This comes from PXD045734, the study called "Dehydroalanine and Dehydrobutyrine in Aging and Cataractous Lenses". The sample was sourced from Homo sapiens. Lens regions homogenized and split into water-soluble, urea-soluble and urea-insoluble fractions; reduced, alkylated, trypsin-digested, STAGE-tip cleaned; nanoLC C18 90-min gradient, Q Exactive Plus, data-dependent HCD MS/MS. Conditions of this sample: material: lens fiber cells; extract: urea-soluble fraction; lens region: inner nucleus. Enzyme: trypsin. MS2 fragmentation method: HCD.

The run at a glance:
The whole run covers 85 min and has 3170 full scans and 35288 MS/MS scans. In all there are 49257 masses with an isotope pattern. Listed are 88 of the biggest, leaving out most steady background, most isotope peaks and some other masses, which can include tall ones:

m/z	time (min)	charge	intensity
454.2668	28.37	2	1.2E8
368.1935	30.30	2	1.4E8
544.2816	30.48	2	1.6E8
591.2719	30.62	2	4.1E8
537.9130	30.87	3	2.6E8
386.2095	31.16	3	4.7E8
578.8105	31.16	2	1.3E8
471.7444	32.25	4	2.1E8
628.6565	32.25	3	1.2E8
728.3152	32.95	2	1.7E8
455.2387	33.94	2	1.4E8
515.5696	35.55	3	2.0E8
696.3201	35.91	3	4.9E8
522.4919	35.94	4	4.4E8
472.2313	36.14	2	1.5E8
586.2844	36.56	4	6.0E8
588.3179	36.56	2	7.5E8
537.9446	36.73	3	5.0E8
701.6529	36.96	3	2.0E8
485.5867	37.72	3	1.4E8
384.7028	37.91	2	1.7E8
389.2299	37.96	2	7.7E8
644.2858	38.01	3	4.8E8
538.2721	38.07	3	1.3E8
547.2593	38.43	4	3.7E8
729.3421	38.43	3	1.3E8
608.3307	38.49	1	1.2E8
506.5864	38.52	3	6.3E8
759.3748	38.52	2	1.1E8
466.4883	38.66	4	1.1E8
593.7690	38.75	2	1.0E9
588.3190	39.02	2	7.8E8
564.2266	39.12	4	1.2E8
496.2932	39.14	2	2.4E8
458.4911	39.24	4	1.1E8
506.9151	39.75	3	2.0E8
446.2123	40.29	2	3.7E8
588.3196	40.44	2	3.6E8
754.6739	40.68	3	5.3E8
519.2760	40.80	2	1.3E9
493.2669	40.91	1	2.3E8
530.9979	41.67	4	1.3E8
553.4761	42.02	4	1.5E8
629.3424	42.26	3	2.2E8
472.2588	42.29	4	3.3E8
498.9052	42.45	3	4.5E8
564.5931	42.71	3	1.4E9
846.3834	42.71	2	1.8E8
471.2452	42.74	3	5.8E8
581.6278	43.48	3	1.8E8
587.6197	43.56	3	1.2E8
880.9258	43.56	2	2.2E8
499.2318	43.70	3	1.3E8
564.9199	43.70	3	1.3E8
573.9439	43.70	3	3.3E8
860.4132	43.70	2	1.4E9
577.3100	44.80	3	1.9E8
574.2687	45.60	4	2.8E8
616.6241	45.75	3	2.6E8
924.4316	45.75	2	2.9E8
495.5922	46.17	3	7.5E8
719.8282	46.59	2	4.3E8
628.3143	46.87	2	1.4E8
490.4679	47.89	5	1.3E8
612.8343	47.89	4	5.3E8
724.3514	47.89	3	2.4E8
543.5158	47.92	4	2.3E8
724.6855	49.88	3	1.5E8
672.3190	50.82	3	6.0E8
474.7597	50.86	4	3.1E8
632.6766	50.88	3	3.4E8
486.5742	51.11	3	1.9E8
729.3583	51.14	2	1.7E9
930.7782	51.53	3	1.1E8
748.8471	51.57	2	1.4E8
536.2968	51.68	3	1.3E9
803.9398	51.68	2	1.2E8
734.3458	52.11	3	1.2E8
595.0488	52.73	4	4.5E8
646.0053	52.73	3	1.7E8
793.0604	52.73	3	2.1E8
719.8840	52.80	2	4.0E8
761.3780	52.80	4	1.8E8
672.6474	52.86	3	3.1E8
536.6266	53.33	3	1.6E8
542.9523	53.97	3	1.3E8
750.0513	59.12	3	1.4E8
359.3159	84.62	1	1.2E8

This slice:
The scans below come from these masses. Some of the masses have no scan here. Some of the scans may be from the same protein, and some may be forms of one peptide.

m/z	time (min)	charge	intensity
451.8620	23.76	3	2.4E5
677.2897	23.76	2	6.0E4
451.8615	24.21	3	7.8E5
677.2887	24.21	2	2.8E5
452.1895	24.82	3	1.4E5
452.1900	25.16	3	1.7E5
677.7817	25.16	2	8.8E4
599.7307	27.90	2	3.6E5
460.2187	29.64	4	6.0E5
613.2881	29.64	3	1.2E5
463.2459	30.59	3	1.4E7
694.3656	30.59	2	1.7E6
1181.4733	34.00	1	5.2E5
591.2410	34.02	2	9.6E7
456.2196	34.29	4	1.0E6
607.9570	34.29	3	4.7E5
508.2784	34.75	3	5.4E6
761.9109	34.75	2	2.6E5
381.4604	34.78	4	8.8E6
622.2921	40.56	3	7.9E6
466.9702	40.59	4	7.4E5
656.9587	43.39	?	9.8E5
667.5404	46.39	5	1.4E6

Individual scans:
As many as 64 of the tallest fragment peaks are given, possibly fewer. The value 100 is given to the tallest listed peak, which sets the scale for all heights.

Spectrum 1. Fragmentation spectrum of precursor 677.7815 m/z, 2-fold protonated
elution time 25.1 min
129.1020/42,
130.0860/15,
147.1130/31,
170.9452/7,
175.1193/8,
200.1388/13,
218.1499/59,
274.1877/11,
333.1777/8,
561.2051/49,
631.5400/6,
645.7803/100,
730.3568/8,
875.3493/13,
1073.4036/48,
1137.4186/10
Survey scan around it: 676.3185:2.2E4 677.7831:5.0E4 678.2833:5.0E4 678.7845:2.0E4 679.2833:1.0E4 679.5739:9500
Match: RC(+57.02)Q(+0.98)DWGAM(+15.99)DAK (very likely)
From: Gamma-crystallin C (CRYGC, P07315)
Fragment ions:
129.1020/42 y_1-H2O,
130.0860/15 y_1-NH3,
147.1130/31 y_1,
170.9452/7 ?,
175.1193/8 ?,
200.1388/13 y_2-H2O,
218.1499/59 y_2,
274.1877/11 ?,
333.1777/8 y_3,
561.2051/49 b_4,
631.5400/6 ?,
645.7803/100 prec-CH4SO²⁺,
730.3568/8 y_7-CH4SO,
875.3493/13 b_7,
1073.4036/48 ?,
1137.4186/10 b_9

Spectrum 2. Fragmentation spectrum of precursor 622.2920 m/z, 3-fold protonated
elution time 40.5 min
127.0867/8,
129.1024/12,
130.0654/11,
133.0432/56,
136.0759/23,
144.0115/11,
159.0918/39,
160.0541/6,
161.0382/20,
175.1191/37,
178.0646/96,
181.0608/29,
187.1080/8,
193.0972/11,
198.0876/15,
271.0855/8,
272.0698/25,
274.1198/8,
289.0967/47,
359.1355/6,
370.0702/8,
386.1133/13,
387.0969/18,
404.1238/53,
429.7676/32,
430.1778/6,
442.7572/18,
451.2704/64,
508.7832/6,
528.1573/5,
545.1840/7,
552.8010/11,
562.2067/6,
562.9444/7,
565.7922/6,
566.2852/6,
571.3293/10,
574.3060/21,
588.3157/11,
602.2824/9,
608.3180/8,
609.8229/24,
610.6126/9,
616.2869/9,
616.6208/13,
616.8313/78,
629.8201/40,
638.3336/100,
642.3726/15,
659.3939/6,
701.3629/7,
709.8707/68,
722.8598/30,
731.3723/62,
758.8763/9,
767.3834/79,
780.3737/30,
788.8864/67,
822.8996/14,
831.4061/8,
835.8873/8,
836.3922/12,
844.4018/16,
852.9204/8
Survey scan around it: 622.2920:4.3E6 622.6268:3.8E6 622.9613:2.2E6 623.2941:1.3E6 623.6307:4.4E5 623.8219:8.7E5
Match: C(+57.02)QDWGAMDAK(+43.01)AGSLRR (very likely)
From: Gamma-crystallin C (CRYGC, P07315)
Fragment ions:
127.0867/8 ?,
129.1024/12 ?,
130.0654/11 ?,
133.0432/56 a_1,
136.0759/23 ?,
144.0115/11 ?,
159.0918/39 imm. W,
160.0541/6 ?,
161.0382/20 ?,
175.1191/37 y_1,
178.0646/96 ?,
181.0608/29 ?,
187.1080/8 ?,
193.0972/11 ?,
198.0876/15 ?,
271.0855/8 b_2-H2O,
272.0698/25 b_2-NH3,
274.1198/8 ?,
289.0967/47 b_2,
359.1355/6 int(DWG),
370.0702/8 ?,
386.1133/13 b_3-H2O,
387.0969/18 b_3-NH3,
404.1238/53 b_3,
429.7676/32 ?,
430.1778/6 ?,
442.7572/18 y_8-NH3²⁺,
451.2704/64 y_8²⁺,
508.7832/6 y_9²⁺,
528.1573/5 ?,
545.1840/7 ?,
552.8010/11 ?,
562.2067/6 ?,
562.9444/7 ?,
565.7922/6 y_10-NH3²⁺,
566.2852/6 ?,
571.3293/10 y_5-NH3,
574.3060/21 y_10²⁺,
588.3157/11 ?,
602.2824/9 ?,
608.3180/8 ?,
609.8229/24 y_11²⁺,
610.6126/9 ?,
616.2869/9 prec-H2O³⁺,
616.6208/13 prec-NH3³⁺,
616.8313/78 ?,
629.8201/40 y_12-NH3²⁺,
638.3336/100 y_12²⁺,
642.3726/15 y_6-NH3,
659.3939/6 y_6,
701.3629/7 ?,
709.8707/68 ?,
722.8598/30 y_13-NH3²⁺,
731.3723/62 y_13²⁺,
758.8763/9 ?,
767.3834/79 ?,
780.3737/30 y_14-NH3²⁺,
788.8864/67 y_14²⁺,
822.8996/14 ?,
831.4061/8 ?,
835.8873/8 ?,
836.3922/12 ?,
844.4018/16 y_15-NH3²⁺,
852.9204/8 y_15²⁺

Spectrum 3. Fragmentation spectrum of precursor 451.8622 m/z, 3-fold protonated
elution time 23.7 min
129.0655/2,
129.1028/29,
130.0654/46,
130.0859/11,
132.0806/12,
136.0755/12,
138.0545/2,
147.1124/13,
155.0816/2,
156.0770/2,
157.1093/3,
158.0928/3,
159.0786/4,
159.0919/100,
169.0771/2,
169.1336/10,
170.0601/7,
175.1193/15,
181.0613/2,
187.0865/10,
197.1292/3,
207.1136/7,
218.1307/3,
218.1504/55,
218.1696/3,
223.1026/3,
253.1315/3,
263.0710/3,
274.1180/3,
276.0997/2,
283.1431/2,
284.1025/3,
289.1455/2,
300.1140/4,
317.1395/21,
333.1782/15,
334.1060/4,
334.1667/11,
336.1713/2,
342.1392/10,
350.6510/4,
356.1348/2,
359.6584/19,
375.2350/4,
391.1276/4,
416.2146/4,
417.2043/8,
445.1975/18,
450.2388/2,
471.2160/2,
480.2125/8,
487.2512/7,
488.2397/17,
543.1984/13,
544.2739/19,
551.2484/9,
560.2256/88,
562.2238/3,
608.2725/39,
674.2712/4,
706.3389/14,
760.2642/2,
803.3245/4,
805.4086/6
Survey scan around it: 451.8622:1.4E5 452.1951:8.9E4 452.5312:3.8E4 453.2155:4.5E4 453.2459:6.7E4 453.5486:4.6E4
Relative to scan 1, the neutral mass is about 0.98 Da lighter. Recurring here: that scan's y_1, y_2 and y_3. Shifted by that mass: scan 1's b_4 to 560.2256.
Match: RC(+57.02)QDWGAM(+15.99)DAK (near certain)
From: Gamma-crystallin C (CRYGC, P07315)
Fragment ions:
129.0655/2 int(GA),
129.1028/29 y_1-H2O,
130.0654/46 ?,
130.0859/11 y_1-NH3,
132.0806/12 ?,
136.0755/12 ?,
138.0545/2 ?,
147.1124/13 y_1,
155.0816/2 ?,
156.0770/2 ?,
157.1093/3 ?,
158.0928/3 ?,
159.0786/4 ?,
159.0919/100 imm. W,
169.0771/2 ?,
169.1336/10 ?,
170.0601/7 ?,
175.1193/15 ?,
181.0613/2 ?,
187.0865/10 ?,
197.1292/3 ?,
207.1136/7 ?,
218.1307/3 ?,
218.1504/55 y_2,
218.1696/3 ?,
223.1026/3 b_3²⁺,
253.1315/3 ?,
263.0710/3 int(M(+15.99)D),
274.1180/3 ?,
276.0997/2 int(GAM(+15.99)),
283.1431/2 ?,
284.1025/3 ?,
289.1455/2 a_2,
300.1140/4 b_2-NH3,
317.1395/21 b_2,
333.1782/15 y_3,
334.1060/4 int(AM(+15.99)D),
334.1667/11 ?,
336.1713/2 ?,
342.1392/10 ?,
350.6510/4 ?,
356.1348/2 ?,
359.6584/19 ?,
375.2350/4 ?,
391.1276/4 int(GAM(+15.99)D),
416.2146/4 y_4-CH4SO,
417.2043/8 a_3,
445.1975/18 b_3,
450.2388/2 ?,
471.2160/2 ?,
480.2125/8 y_4,
487.2512/7 y_5-CH4SO,
488.2397/17 ?,
543.1984/13 b_4-NH3,
544.2739/19 y_6-CH4SO,
551.2484/9 y_5,
560.2256/88 b_4,
562.2238/3 ?,
608.2725/39 y_6,
674.2712/4 ?,
706.3389/14 ?,
760.2642/2 ?,
803.3245/4 b_6,
805.4086/6 ?

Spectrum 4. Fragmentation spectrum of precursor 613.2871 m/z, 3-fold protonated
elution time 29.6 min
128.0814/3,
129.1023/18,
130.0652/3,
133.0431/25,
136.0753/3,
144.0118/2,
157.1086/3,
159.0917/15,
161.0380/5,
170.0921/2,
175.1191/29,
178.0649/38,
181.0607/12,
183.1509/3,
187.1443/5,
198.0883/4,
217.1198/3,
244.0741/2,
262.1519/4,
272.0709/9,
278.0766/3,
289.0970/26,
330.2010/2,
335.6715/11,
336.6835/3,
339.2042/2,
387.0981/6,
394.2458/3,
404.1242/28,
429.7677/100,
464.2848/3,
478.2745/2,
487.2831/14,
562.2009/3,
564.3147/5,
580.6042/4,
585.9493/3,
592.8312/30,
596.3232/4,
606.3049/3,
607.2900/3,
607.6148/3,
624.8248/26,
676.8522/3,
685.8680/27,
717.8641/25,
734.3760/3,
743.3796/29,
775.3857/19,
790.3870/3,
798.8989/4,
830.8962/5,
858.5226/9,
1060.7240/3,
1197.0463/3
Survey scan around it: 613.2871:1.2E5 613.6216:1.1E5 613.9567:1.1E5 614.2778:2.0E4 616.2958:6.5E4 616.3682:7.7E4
Compared with scan 2, the neutral mass is about 27.01 Da lighter. Recurring here: that scan's b_2, b_3 and y_1. Moved by the same mass, divided by the ion's charge: scan 2's y_11²⁺ to 596.3232, y_12²⁺ to 624.8248, y_13²⁺ to 717.8641, y_14²⁺ to 775.3857.
Match: C(+57.02)QDWGAM(+15.99)DAKAGSLRR (near certain)
From: Gamma-crystallin C (CRYGC, P07315)
Fragment ions:
128.0814/3 ?,
129.1023/18 ?,
130.0652/3 ?,
133.0431/25 a_1,
136.0753/3 ?,
144.0118/2 ?,
157.1086/3 y_1-H2O,
159.0917/15 imm. W,
161.0380/5 ?,
170.0921/2 ?,
175.1191/29 y_1,
178.0649/38 ?,
181.0607/12 ?,
183.1509/3 ?,
187.1443/5 ?,
198.0883/4 ?,
217.1198/3 ?,
244.0741/2 ?,
262.1519/4 ?,
272.0709/9 b_2-NH3,
278.0766/3 ?,
289.0970/26 b_2,
330.2010/2 y_6²⁺,
335.6715/11 ?,
336.6835/3 ?,
339.2042/2 ?,
387.0981/6 b_3-NH3,
394.2458/3 y_7²⁺,
404.1242/28 b_3,
429.7677/100 y_8²⁺,
464.2848/3 ?,
478.2745/2 y_9-H2O²⁺,
487.2831/14 y_9²⁺,
562.2009/3 ?,
564.3147/5 y_11-CH4SO²⁺,
580.6042/4 ?,
585.9493/3 ?,
592.8312/30 y_12-CH4SO²⁺,
596.3232/4 y_11²⁺,
606.3049/3 ?,
607.2900/3 prec-H2O³⁺,
607.6148/3 prec-NH3³⁺,
624.8248/26 y_12²⁺,
676.8522/3 ?,
685.8680/27 y_13-CH4SO²⁺,
717.8641/25 y_13²⁺,
734.3760/3 ?,
743.3796/29 y_14-CH4SO²⁺,
775.3857/19 y_14²⁺,
790.3870/3 ?,
798.8989/4 ?,
830.8962/5 y_15-NH3²⁺,
858.5226/9 y_8,
1060.7240/3 ?,
1197.0463/3 ?

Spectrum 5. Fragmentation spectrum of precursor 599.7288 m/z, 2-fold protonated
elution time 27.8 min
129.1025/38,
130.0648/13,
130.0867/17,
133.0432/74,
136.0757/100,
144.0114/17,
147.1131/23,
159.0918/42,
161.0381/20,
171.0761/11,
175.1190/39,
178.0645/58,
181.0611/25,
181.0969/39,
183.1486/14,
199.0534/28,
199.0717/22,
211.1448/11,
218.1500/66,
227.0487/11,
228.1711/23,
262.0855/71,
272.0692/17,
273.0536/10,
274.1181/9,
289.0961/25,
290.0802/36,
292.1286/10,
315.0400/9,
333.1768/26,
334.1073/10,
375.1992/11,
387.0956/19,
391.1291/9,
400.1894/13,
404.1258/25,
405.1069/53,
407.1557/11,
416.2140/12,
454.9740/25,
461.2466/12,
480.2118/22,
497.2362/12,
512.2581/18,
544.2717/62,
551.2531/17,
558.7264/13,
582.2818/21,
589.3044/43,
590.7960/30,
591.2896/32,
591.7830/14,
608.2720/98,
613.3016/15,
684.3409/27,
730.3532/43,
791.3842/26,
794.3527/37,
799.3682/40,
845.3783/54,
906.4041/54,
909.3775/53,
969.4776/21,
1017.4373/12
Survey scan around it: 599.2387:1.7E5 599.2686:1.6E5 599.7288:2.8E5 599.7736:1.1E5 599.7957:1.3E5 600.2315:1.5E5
Against scan 1, the neutral mass is about 156.11 Da lighter. Shared peaks include scan 1's y_1, y_2 and y_3. Shifted by that mass: scan 1's b_4 to 405.1069 (b_3 here).
Match: C(+57.02)Q(+0.98)DWGAM(+15.99)DAK (very likely)
From: Gamma-crystallin C (CRYGC, P07315)
Fragment ions:
129.1025/38 y_1-H2O,
130.0648/13 ?,
130.0867/17 y_1-NH3,
133.0432/74 a_1,
136.0757/100 ?,
144.0114/17 ?,
147.1131/23 y_1,
159.0918/42 imm. W,
161.0381/20 ?,
171.0761/11 ?,
175.1190/39 ?,
178.0645/58 ?,
181.0611/25 ?,
181.0969/39 ?,
183.1486/14 ?,
199.0534/28 ?,
199.0717/22 ?,
211.1448/11 ?,
218.1500/66 y_2,
227.0487/11 ?,
228.1711/23 ?,
262.0855/71 a_2,
272.0692/17 b_2-H2O,
273.0536/10 b_2-NH3,
274.1181/9 ?,
289.0961/25 ?,
290.0802/36 b_2,
292.1286/10 ?,
315.0400/9 ?,
333.1768/26 y_3,
334.1073/10 int(AM(+15.99)D),
375.1992/11 ?,
387.0956/19 b_3-H2O,
391.1291/9 int(GAM(+15.99)D),
400.1894/13 ?,
404.1258/25 ?,
405.1069/53 b_3,
407.1557/11 ?,
416.2140/12 y_4-CH4SO,
454.9740/25 ?,
461.2466/12 ?,
480.2118/22 y_4,
497.2362/12 ?,
512.2581/18 ?,
544.2717/62 y_6-CH4SO,
551.2531/17 y_5,
558.7264/13 ?,
582.2818/21 ?,
589.3044/43 ?,
590.7960/30 ?,
591.2896/32 ?,
591.7830/14 ?,
608.2720/98 y_6,
613.3016/15 ?,
684.3409/27 ?,
730.3532/43 y_7-CH4SO,
791.3842/26 ?,
794.3527/37 y_7,
799.3682/40 ?,
845.3783/54 y_8-CH4SO,
906.4041/54 ?,
909.3775/53 y_8,
969.4776/21 ?,
1017.4373/12 ?

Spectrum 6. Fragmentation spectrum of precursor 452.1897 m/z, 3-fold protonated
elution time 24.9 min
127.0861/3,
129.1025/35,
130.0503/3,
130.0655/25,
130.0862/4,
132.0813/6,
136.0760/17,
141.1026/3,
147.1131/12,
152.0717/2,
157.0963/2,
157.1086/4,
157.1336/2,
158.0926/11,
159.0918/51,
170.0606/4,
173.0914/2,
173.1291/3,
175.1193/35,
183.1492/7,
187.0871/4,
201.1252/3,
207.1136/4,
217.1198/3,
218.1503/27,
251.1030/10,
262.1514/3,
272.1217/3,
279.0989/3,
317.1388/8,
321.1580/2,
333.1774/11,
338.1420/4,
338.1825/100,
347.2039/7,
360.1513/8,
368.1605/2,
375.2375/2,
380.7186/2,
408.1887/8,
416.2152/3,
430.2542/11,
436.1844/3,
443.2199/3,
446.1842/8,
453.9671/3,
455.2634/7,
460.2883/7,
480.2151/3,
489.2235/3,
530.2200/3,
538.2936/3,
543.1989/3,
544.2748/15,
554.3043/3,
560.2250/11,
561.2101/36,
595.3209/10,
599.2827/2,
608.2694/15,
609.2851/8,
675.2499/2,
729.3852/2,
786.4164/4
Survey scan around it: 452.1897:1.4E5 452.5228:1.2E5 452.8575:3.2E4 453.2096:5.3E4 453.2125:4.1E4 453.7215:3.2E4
The same neutral mass as scan 1, at another charge and at about the same time. Shared peaks include that scan's b_4, y_1, y_2 and y_3.
Match: RC(+57.02)Q(+0.98)DWGAM(+15.99)DAK (near certain)
From: Gamma-crystallin C (CRYGC, P07315)
Fragment ions:
127.0861/3 ?,
129.1025/35 y_1-H2O,
130.0503/3 ?,
130.0655/25 ?,
130.0862/4 y_1-NH3,
132.0813/6 ?,
136.0760/17 ?,
141.1026/3 ?,
147.1131/12 y_1,
152.0717/2 ?,
157.0963/2 ?,
157.1086/4 ?,
157.1336/2 ?,
158.0926/11 ?,
159.0918/51 imm. W,
170.0606/4 ?,
173.0914/2 ?,
173.1291/3 ?,
175.1193/35 ?,
183.1492/7 ?,
187.0871/4 ?,
201.1252/3 y_2-NH3,
207.1136/4 ?,
217.1198/3 ?,
218.1503/27 y_2,
251.1030/10 ?,
262.1514/3 ?,
272.1217/3 ?,
279.0989/3 ?,
317.1388/8 b_2,
321.1580/2 ?,
333.1774/11 y_3,
338.1420/4 ?,
338.1825/100 ?,
347.2039/7 ?,
360.1513/8 ?,
368.1605/2 ?,
375.2375/2 ?,
380.7186/2 ?,
408.1887/8 ?,
416.2152/3 y_4-CH4SO,
430.2542/11 ?,
436.1844/3 ?,
443.2199/3 ?,
446.1842/8 b_3,
453.9671/3 ?,
455.2634/7 ?,
460.2883/7 ?,
480.2151/3 y_4,
489.2235/3 ?,
530.2200/3 ?,
538.2936/3 ?,
543.1989/3 b_4-H2O,
544.2748/15 y_6-CH4SO,
554.3043/3 ?,
560.2250/11 ?,
561.2101/36 b_4,
595.3209/10 ?,
599.2827/2 ?,
608.2694/15 y_6,
609.2851/8 ?,
675.2499/2 ?,
729.3852/2 ?,
786.4164/4 ?

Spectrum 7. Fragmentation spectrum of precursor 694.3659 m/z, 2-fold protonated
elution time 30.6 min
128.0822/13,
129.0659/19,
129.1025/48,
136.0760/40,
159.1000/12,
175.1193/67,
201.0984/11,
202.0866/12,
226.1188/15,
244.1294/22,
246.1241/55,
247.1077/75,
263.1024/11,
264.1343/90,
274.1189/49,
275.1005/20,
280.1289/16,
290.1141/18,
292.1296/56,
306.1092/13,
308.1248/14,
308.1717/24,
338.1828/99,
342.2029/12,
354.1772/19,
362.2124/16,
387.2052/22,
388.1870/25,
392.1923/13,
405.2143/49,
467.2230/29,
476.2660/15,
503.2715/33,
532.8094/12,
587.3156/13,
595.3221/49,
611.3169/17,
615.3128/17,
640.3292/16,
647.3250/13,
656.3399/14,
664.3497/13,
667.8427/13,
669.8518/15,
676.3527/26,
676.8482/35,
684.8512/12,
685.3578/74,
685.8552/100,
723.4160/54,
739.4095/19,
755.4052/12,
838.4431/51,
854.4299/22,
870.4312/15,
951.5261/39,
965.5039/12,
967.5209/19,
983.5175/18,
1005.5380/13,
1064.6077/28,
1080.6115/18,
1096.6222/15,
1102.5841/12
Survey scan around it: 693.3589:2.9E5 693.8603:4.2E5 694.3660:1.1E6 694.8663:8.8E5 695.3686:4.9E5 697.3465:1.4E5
Match: QYLLRPQEYR with a sodium ion in place of a proton (+21.982 Da); the site is not settled (very likely)
From: Gamma-crystallin C (CRYGC, P07315)
Fragment ions:
128.0822/13 ?,
129.0659/19 ?,
129.1025/48 ?,
136.0760/40 imm. Y,
159.1000/12 ?,
175.1193/67 y_1,
201.0984/11 ?,
202.0866/12 ?,
226.1188/15 int(PQ),
244.1294/22 ?,
246.1241/55 ?,
247.1077/75 ?,
263.1024/11 ?,
264.1343/90 a_2,
274.1189/49 b_2-H2O,
275.1005/20 b_2-NH3,
280.1289/16 ?,
290.1141/18 ?,
292.1296/56 b_2,
306.1092/13 ?,
308.1248/14 ?,
308.1717/24 ?,
338.1828/99 y_2,
342.2029/12 ?,
354.1772/19 ?,
362.2124/16 ?,
387.2052/22 b_3-H2O,
388.1870/25 b_3-NH3,
392.1923/13 ?,
405.2143/49 b_3,
467.2230/29 ?,
476.2660/15 ?,
503.2715/33 ?,
532.8094/12 ?,
587.3156/13 ?,
595.3221/49 ?,
611.3169/17 ?,
615.3128/17 ?,
640.3292/16 ?,
647.3250/13 ?,
656.3399/14 ?,
664.3497/13 ?,
667.8427/13 ?,
669.8518/15 ?,
676.3527/26 ?,
676.8482/35 ?,
684.8512/12 ?,
685.3578/74 prec-H2O²⁺,
685.8552/100 prec-H2O²⁺+i,
723.4160/54 ?,
739.4095/19 ?,
755.4052/12 ?,
838.4431/51 ?,
854.4299/22 ?,
870.4312/15 ?,
951.5261/39 ?,
965.5039/12 y_7-H2O,
967.5209/19 ?,
983.5175/18 ?,
1005.5380/13 ?,
1064.6077/28 ?,
1080.6115/18 ?,
1096.6222/15 ?,
1102.5841/12 ?

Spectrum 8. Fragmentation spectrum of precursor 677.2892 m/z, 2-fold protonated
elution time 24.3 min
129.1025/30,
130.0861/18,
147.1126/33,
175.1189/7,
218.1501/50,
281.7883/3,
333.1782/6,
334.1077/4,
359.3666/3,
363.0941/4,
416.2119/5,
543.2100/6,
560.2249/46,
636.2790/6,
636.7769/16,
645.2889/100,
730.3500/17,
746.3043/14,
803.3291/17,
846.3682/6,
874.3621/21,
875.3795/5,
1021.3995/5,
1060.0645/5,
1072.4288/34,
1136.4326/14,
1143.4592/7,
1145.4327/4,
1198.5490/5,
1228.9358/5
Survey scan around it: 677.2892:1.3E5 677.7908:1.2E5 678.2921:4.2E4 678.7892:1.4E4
The same neutral mass as scan 3, in a different charge state. Recurring here: that scan's b_4, b_6, y_1, y_2 and y_3.
Match: RC(+57.02)QDWGAM(+15.99)DAK (near certain)
From: Gamma-crystallin C (CRYGC, P07315)
Fragment ions:
129.1025/30 y_1-H2O,
130.0861/18 y_1-NH3,
147.1126/33 y_1,
175.1189/7 ?,
218.1501/50 y_2,
281.7883/3 ?,
333.1782/6 y_3,
334.1077/4 int(AM(+15.99)D),
359.3666/3 ?,
363.0941/4 ?,
416.2119/5 y_4-CH4SO,
543.2100/6 ?,
560.2249/46 b_4,
636.2790/6 ?,
636.7769/16 ?,
645.2889/100 prec-CH4SO²⁺,
730.3500/17 y_7-CH4SO,
746.3043/14 b_5,
803.3291/17 b_6,
846.3682/6 a_7,
874.3621/21 b_7,
875.3795/5 ?,
1021.3995/5 b_8,
1060.0645/5 ?,
1072.4288/34 b_9-CH4SO,
1136.4326/14 b_9,
1143.4592/7 b_10-CH4SO,
1145.4327/4 ?,
1198.5490/5 ?,
1228.9358/5 ?

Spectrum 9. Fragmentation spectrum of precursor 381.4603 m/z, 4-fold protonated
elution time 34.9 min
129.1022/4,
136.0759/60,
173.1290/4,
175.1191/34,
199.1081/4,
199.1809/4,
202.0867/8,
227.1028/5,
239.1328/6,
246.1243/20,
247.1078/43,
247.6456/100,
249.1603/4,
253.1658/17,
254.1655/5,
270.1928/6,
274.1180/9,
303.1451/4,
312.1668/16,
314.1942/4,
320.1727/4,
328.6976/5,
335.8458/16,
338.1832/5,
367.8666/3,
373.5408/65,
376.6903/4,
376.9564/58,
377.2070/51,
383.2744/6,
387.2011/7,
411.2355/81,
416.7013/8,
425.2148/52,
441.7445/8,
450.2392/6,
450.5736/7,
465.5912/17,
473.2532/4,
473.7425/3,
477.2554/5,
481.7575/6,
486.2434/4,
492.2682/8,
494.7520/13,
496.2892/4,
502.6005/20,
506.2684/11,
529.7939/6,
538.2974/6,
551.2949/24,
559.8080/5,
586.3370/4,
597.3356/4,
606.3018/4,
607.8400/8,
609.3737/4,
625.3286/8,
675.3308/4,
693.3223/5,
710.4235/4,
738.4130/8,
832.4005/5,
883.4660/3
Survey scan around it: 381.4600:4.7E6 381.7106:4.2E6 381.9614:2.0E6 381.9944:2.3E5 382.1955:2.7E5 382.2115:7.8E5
Match: QYLLRPQ(+0.98)EYRR (near certain)
From: Gamma-crystallin C (CRYGC, P07315)
Fragment ions:
129.1022/4 ?,
136.0759/60 imm. Y,
173.1290/4 ?,
175.1191/34 y_1,
199.1081/4 int(PQ(+0.98)-CO),
199.1809/4 ?,
202.0867/8 ?,
227.1028/5 int(PQ(+0.98)),
239.1328/6 y_3-NH3²⁺,
246.1243/20 ?,
247.1078/43 ?,
247.6456/100 y_3²⁺,
249.1603/4 ?,
253.1658/17 ?,
254.1655/5 ?,
270.1928/6 int(LR),
274.1180/9 b_2-H2O,
303.1451/4 ?,
312.1668/16 y_4²⁺,
314.1942/4 y_2-NH3,
320.1727/4 int(YR),
328.6976/5 b_5-H2O²⁺,
335.8458/16 y_7³⁺,
338.1832/5 ?,
367.8666/3 ?,
373.5408/65 y_8³⁺,
376.6903/4 y_5²⁺,
376.9564/58 prec-H2O⁴⁺,
377.2070/51 prec-H2O⁴⁺+i,
383.2744/6 int(LLR),
387.2011/7 b_3-H2O,
411.2355/81 y_9³⁺,
416.7013/8 y_6-NH3²⁺,
425.2148/52 y_6²⁺,
441.7445/8 b_7-H2O²⁺,
450.2392/6 b_10³⁺,
450.5736/7 b_10³⁺+i,
465.5912/17 y_10³⁺,
473.2532/4 ?,
473.7425/3 ?,
477.2554/5 y_3-NH3,
481.7575/6 ?,
486.2434/4 ?,
492.2682/8 ?,
494.7520/13 y_7-NH3²⁺,
496.2892/4 int(LRPQ(+0.98)),
502.6005/20 ?,
506.2684/11 b_8-H2O²⁺,
529.7939/6 ?,
538.2974/6 ?,
551.2949/24 y_8-NH3²⁺,
559.8080/5 y_8²⁺,
586.3370/4 ?,
597.3356/4 ?,
606.3018/4 y_4-NH3,
607.8400/8 y_9-NH3²⁺,
609.3737/4 ?,
625.3286/8 ?,
675.3308/4 ?,
693.3223/5 ?,
710.4235/4 ?,
738.4130/8 ?,
832.4005/5 y_6-NH3,
883.4660/3 b_7-NH3

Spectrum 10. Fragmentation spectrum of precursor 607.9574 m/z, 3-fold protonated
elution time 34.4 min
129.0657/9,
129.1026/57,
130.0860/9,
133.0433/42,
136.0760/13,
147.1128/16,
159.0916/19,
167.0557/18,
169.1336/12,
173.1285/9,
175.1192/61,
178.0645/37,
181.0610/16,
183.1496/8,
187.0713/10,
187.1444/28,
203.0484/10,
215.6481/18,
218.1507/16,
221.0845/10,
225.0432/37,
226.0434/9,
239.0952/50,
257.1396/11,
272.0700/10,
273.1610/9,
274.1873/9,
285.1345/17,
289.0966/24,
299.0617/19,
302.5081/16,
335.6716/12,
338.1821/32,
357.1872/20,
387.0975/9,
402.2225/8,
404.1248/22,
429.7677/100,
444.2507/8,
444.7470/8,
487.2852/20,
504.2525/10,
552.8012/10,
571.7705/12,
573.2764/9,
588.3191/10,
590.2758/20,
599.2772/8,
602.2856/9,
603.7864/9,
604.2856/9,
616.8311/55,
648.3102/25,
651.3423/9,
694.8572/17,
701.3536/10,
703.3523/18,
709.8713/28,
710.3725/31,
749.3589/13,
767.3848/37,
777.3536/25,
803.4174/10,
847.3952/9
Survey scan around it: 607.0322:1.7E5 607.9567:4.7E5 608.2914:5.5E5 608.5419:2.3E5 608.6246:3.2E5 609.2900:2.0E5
Relative to scan 4, this peptide measures about 15.99 Da lighter. Recurring here: scan 4's b_2, b_3, y_1, y_8²⁺ and y_9²⁺. Moved by the same mass, divided by the ion's charge: that scan's y_11²⁺ to 588.3191, y_12²⁺ to 616.8311, y_13²⁺ to 709.8713, y_14²⁺ to 767.3848.
Match: C(+57.02)QDWGAMDAKAGSLRR (near certain)
From: Gamma-crystallin C (CRYGC, P07315)
Fragment ions:
129.0657/9 ?,
129.1026/57 ?,
130.0860/9 ?,
133.0433/42 a_1,
136.0760/13 ?,
147.1128/16 ?,
159.0916/19 imm. W,
167.0557/18 ?,
169.1336/12 ?,
173.1285/9 ?,
175.1192/61 y_1,
178.0645/37 ?,
181.0610/16 ?,
183.1496/8 ?,
187.0713/10 ?,
187.1444/28 ?,
203.0484/10 ?,
215.6481/18 ?,
218.1507/16 ?,
221.0845/10 ?,
225.0432/37 ?,
226.0434/9 ?,
239.0952/50 ?,
257.1396/11 ?,
272.0700/10 b_2-NH3,
273.1610/9 ?,
274.1873/9 ?,
285.1345/17 ?,
289.0966/24 b_2,
299.0617/19 ?,
302.5081/16 ?,
335.6716/12 ?,
338.1821/32 ?,
357.1872/20 ?,
387.0975/9 b_3-NH3,
402.2225/8 ?,
404.1248/22 b_3,
429.7677/100 y_8²⁺,
444.2507/8 ?,
444.7470/8 ?,
487.2852/20 y_9²⁺,
504.2525/10 ?,
552.8012/10 y_10²⁺,
571.7705/12 ?,
573.2764/9 ?,
588.3191/10 y_11²⁺,
590.2758/20 ?,
599.2772/8 ?,
602.2856/9 prec-NH3³⁺,
603.7864/9 ?,
604.2856/9 ?,
616.8311/55 y_12²⁺,
648.3102/25 ?,
651.3423/9 ?,
694.8572/17 ?,
701.3536/10 y_13-NH3²⁺,
703.3523/18 ?,
709.8713/28 y_13²⁺,
710.3725/31 y_13²⁺+i,
749.3589/13 ?,
767.3848/37 y_14²⁺,
777.3536/25 ?,
803.4174/10 ?,
847.3952/9 ?

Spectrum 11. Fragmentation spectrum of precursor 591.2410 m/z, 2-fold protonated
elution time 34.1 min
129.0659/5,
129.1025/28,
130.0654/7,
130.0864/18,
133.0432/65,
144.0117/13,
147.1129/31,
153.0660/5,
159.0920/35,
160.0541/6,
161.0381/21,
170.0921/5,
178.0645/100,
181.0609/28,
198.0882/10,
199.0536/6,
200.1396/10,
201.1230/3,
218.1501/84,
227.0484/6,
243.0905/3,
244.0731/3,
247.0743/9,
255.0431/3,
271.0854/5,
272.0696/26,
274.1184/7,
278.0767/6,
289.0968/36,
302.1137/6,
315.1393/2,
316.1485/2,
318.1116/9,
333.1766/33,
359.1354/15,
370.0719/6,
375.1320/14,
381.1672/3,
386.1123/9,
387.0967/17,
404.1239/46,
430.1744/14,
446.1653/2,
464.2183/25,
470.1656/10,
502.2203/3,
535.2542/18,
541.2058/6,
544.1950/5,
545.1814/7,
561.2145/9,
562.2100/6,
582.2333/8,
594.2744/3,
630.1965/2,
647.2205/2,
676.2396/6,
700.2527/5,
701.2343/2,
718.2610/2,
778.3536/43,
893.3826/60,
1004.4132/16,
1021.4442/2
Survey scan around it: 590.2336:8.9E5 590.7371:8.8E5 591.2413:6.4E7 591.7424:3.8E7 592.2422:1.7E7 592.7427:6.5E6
Relative to scan 5, the neutral mass is about 16.98 Da lighter. Shared peaks include scan 5's y_1, y_2 and y_3.
Match: C(+57.02)QDWGAMDAK (near certain)
From: Gamma-crystallin C (CRYGC, P07315)
Fragment ions:
129.0659/5 int(GA),
129.1025/28 y_1-H2O,
130.0654/7 ?,
130.0864/18 y_1-NH3,
133.0432/65 a_1,
144.0117/13 ?,
147.1129/31 y_1,
153.0660/5 ?,
159.0920/35 imm. W,
160.0541/6 ?,
161.0381/21 ?,
170.0921/5 ?,
178.0645/100 ?,
181.0609/28 ?,
198.0882/10 ?,
199.0536/6 ?,
200.1396/10 y_2-H2O,
201.1230/3 y_2-NH3,
218.1501/84 y_2,
227.0484/6 ?,
243.0905/3 ?,
244.0731/3 ?,
247.0743/9 int(MD),
255.0431/3 ?,
271.0854/5 b_2-H2O,
272.0696/26 b_2-NH3,
274.1184/7 int(DW-CO),
278.0767/6 ?,
289.0968/36 b_2,
302.1137/6 int(DW),
315.1393/2 ?,
316.1485/2 y_3-NH3,
318.1116/9 int(AMD),
333.1766/33 y_3,
359.1354/15 int(DWG),
370.0719/6 ?,
375.1320/14 int(GAMD),
381.1672/3 y_7-NH3²⁺,
386.1123/9 b_3-H2O,
387.0967/17 b_3-NH3,
404.1239/46 b_3,
430.1744/14 int(QDW),
446.1653/2 ?,
464.2183/25 y_4,
470.1656/10 ?,
502.2203/3 y_9-H2O²⁺,
535.2542/18 y_5,
541.2058/6 ?,
544.1950/5 ?,
545.1814/7 ?,
561.2145/9 ?,
562.2100/6 ?,
582.2333/8 prec-H2O²⁺,
594.2744/3 ?,
630.1965/2 b_5-NH3,
647.2205/2 b_5,
676.2396/6 ?,
700.2527/5 b_6-H2O,
701.2343/2 b_6-NH3,
718.2610/2 b_6,
778.3536/43 y_7,
893.3826/60 y_8,
1004.4132/16 y_9-NH3,
1021.4442/2 y_9

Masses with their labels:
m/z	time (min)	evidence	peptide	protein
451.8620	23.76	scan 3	RC(+57.02)QDWGAM(+15.99)DAK	CRYGC
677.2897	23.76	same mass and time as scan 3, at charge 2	RC(+57.02)QDWGAM(+15.99)DAK	CRYGC
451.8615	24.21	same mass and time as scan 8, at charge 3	RC(+57.02)QDWGAM(+15.99)DAK	CRYGC
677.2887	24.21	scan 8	RC(+57.02)QDWGAM(+15.99)DAK	CRYGC
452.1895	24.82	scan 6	RC(+57.02)Q(+0.98)DWGAM(+15.99)DAK	CRYGC
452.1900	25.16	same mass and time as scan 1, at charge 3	RC(+57.02)Q(+0.98)DWGAM(+15.99)DAK	CRYGC
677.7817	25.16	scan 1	RC(+57.02)Q(+0.98)DWGAM(+15.99)DAK	CRYGC
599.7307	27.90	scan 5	C(+57.02)Q(+0.98)DWGAM(+15.99)DAK	CRYGC
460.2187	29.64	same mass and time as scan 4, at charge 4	C(+57.02)QDWGAM(+15.99)DAKAGSLRR	CRYGC
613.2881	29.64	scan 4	C(+57.02)QDWGAM(+15.99)DAKAGSLRR	CRYGC
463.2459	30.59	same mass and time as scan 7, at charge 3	QYLLRPQEYR + a sodium ion in place of a proton (+21.982 Da) (site open)	CRYGC
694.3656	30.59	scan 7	QYLLRPQEYR + a sodium ion in place of a proton (+21.982 Da) (site open)	CRYGC
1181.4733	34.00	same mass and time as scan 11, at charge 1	C(+57.02)QDWGAMDAK	CRYGC
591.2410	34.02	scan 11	C(+57.02)QDWGAMDAK	CRYGC
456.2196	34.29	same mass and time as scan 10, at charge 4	C(+57.02)QDWGAMDAKAGSLRR	CRYGC
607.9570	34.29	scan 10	C(+57.02)QDWGAMDAKAGSLRR	CRYGC
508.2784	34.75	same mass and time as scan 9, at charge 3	QYLLRPQ(+0.98)EYRR	CRYGC
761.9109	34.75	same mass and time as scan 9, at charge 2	QYLLRPQ(+0.98)EYRR	CRYGC
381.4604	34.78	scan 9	QYLLRPQ(+0.98)EYRR	CRYGC
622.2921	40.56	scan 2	C(+57.02)QDWGAMDAK(+43.01)AGSLRR	CRYGC
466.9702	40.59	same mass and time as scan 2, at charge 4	C(+57.02)QDWGAMDAK(+43.01)AGSLRR	CRYGC
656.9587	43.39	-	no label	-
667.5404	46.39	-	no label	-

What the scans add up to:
- Scans 1, 2, 3, 4, 5, 6, 7, 8, 9, 10 and 11: 5 peptides of Gamma-crystallin C (CRYGC, P07315). These scans cover residues 143-169 of its 174 residues.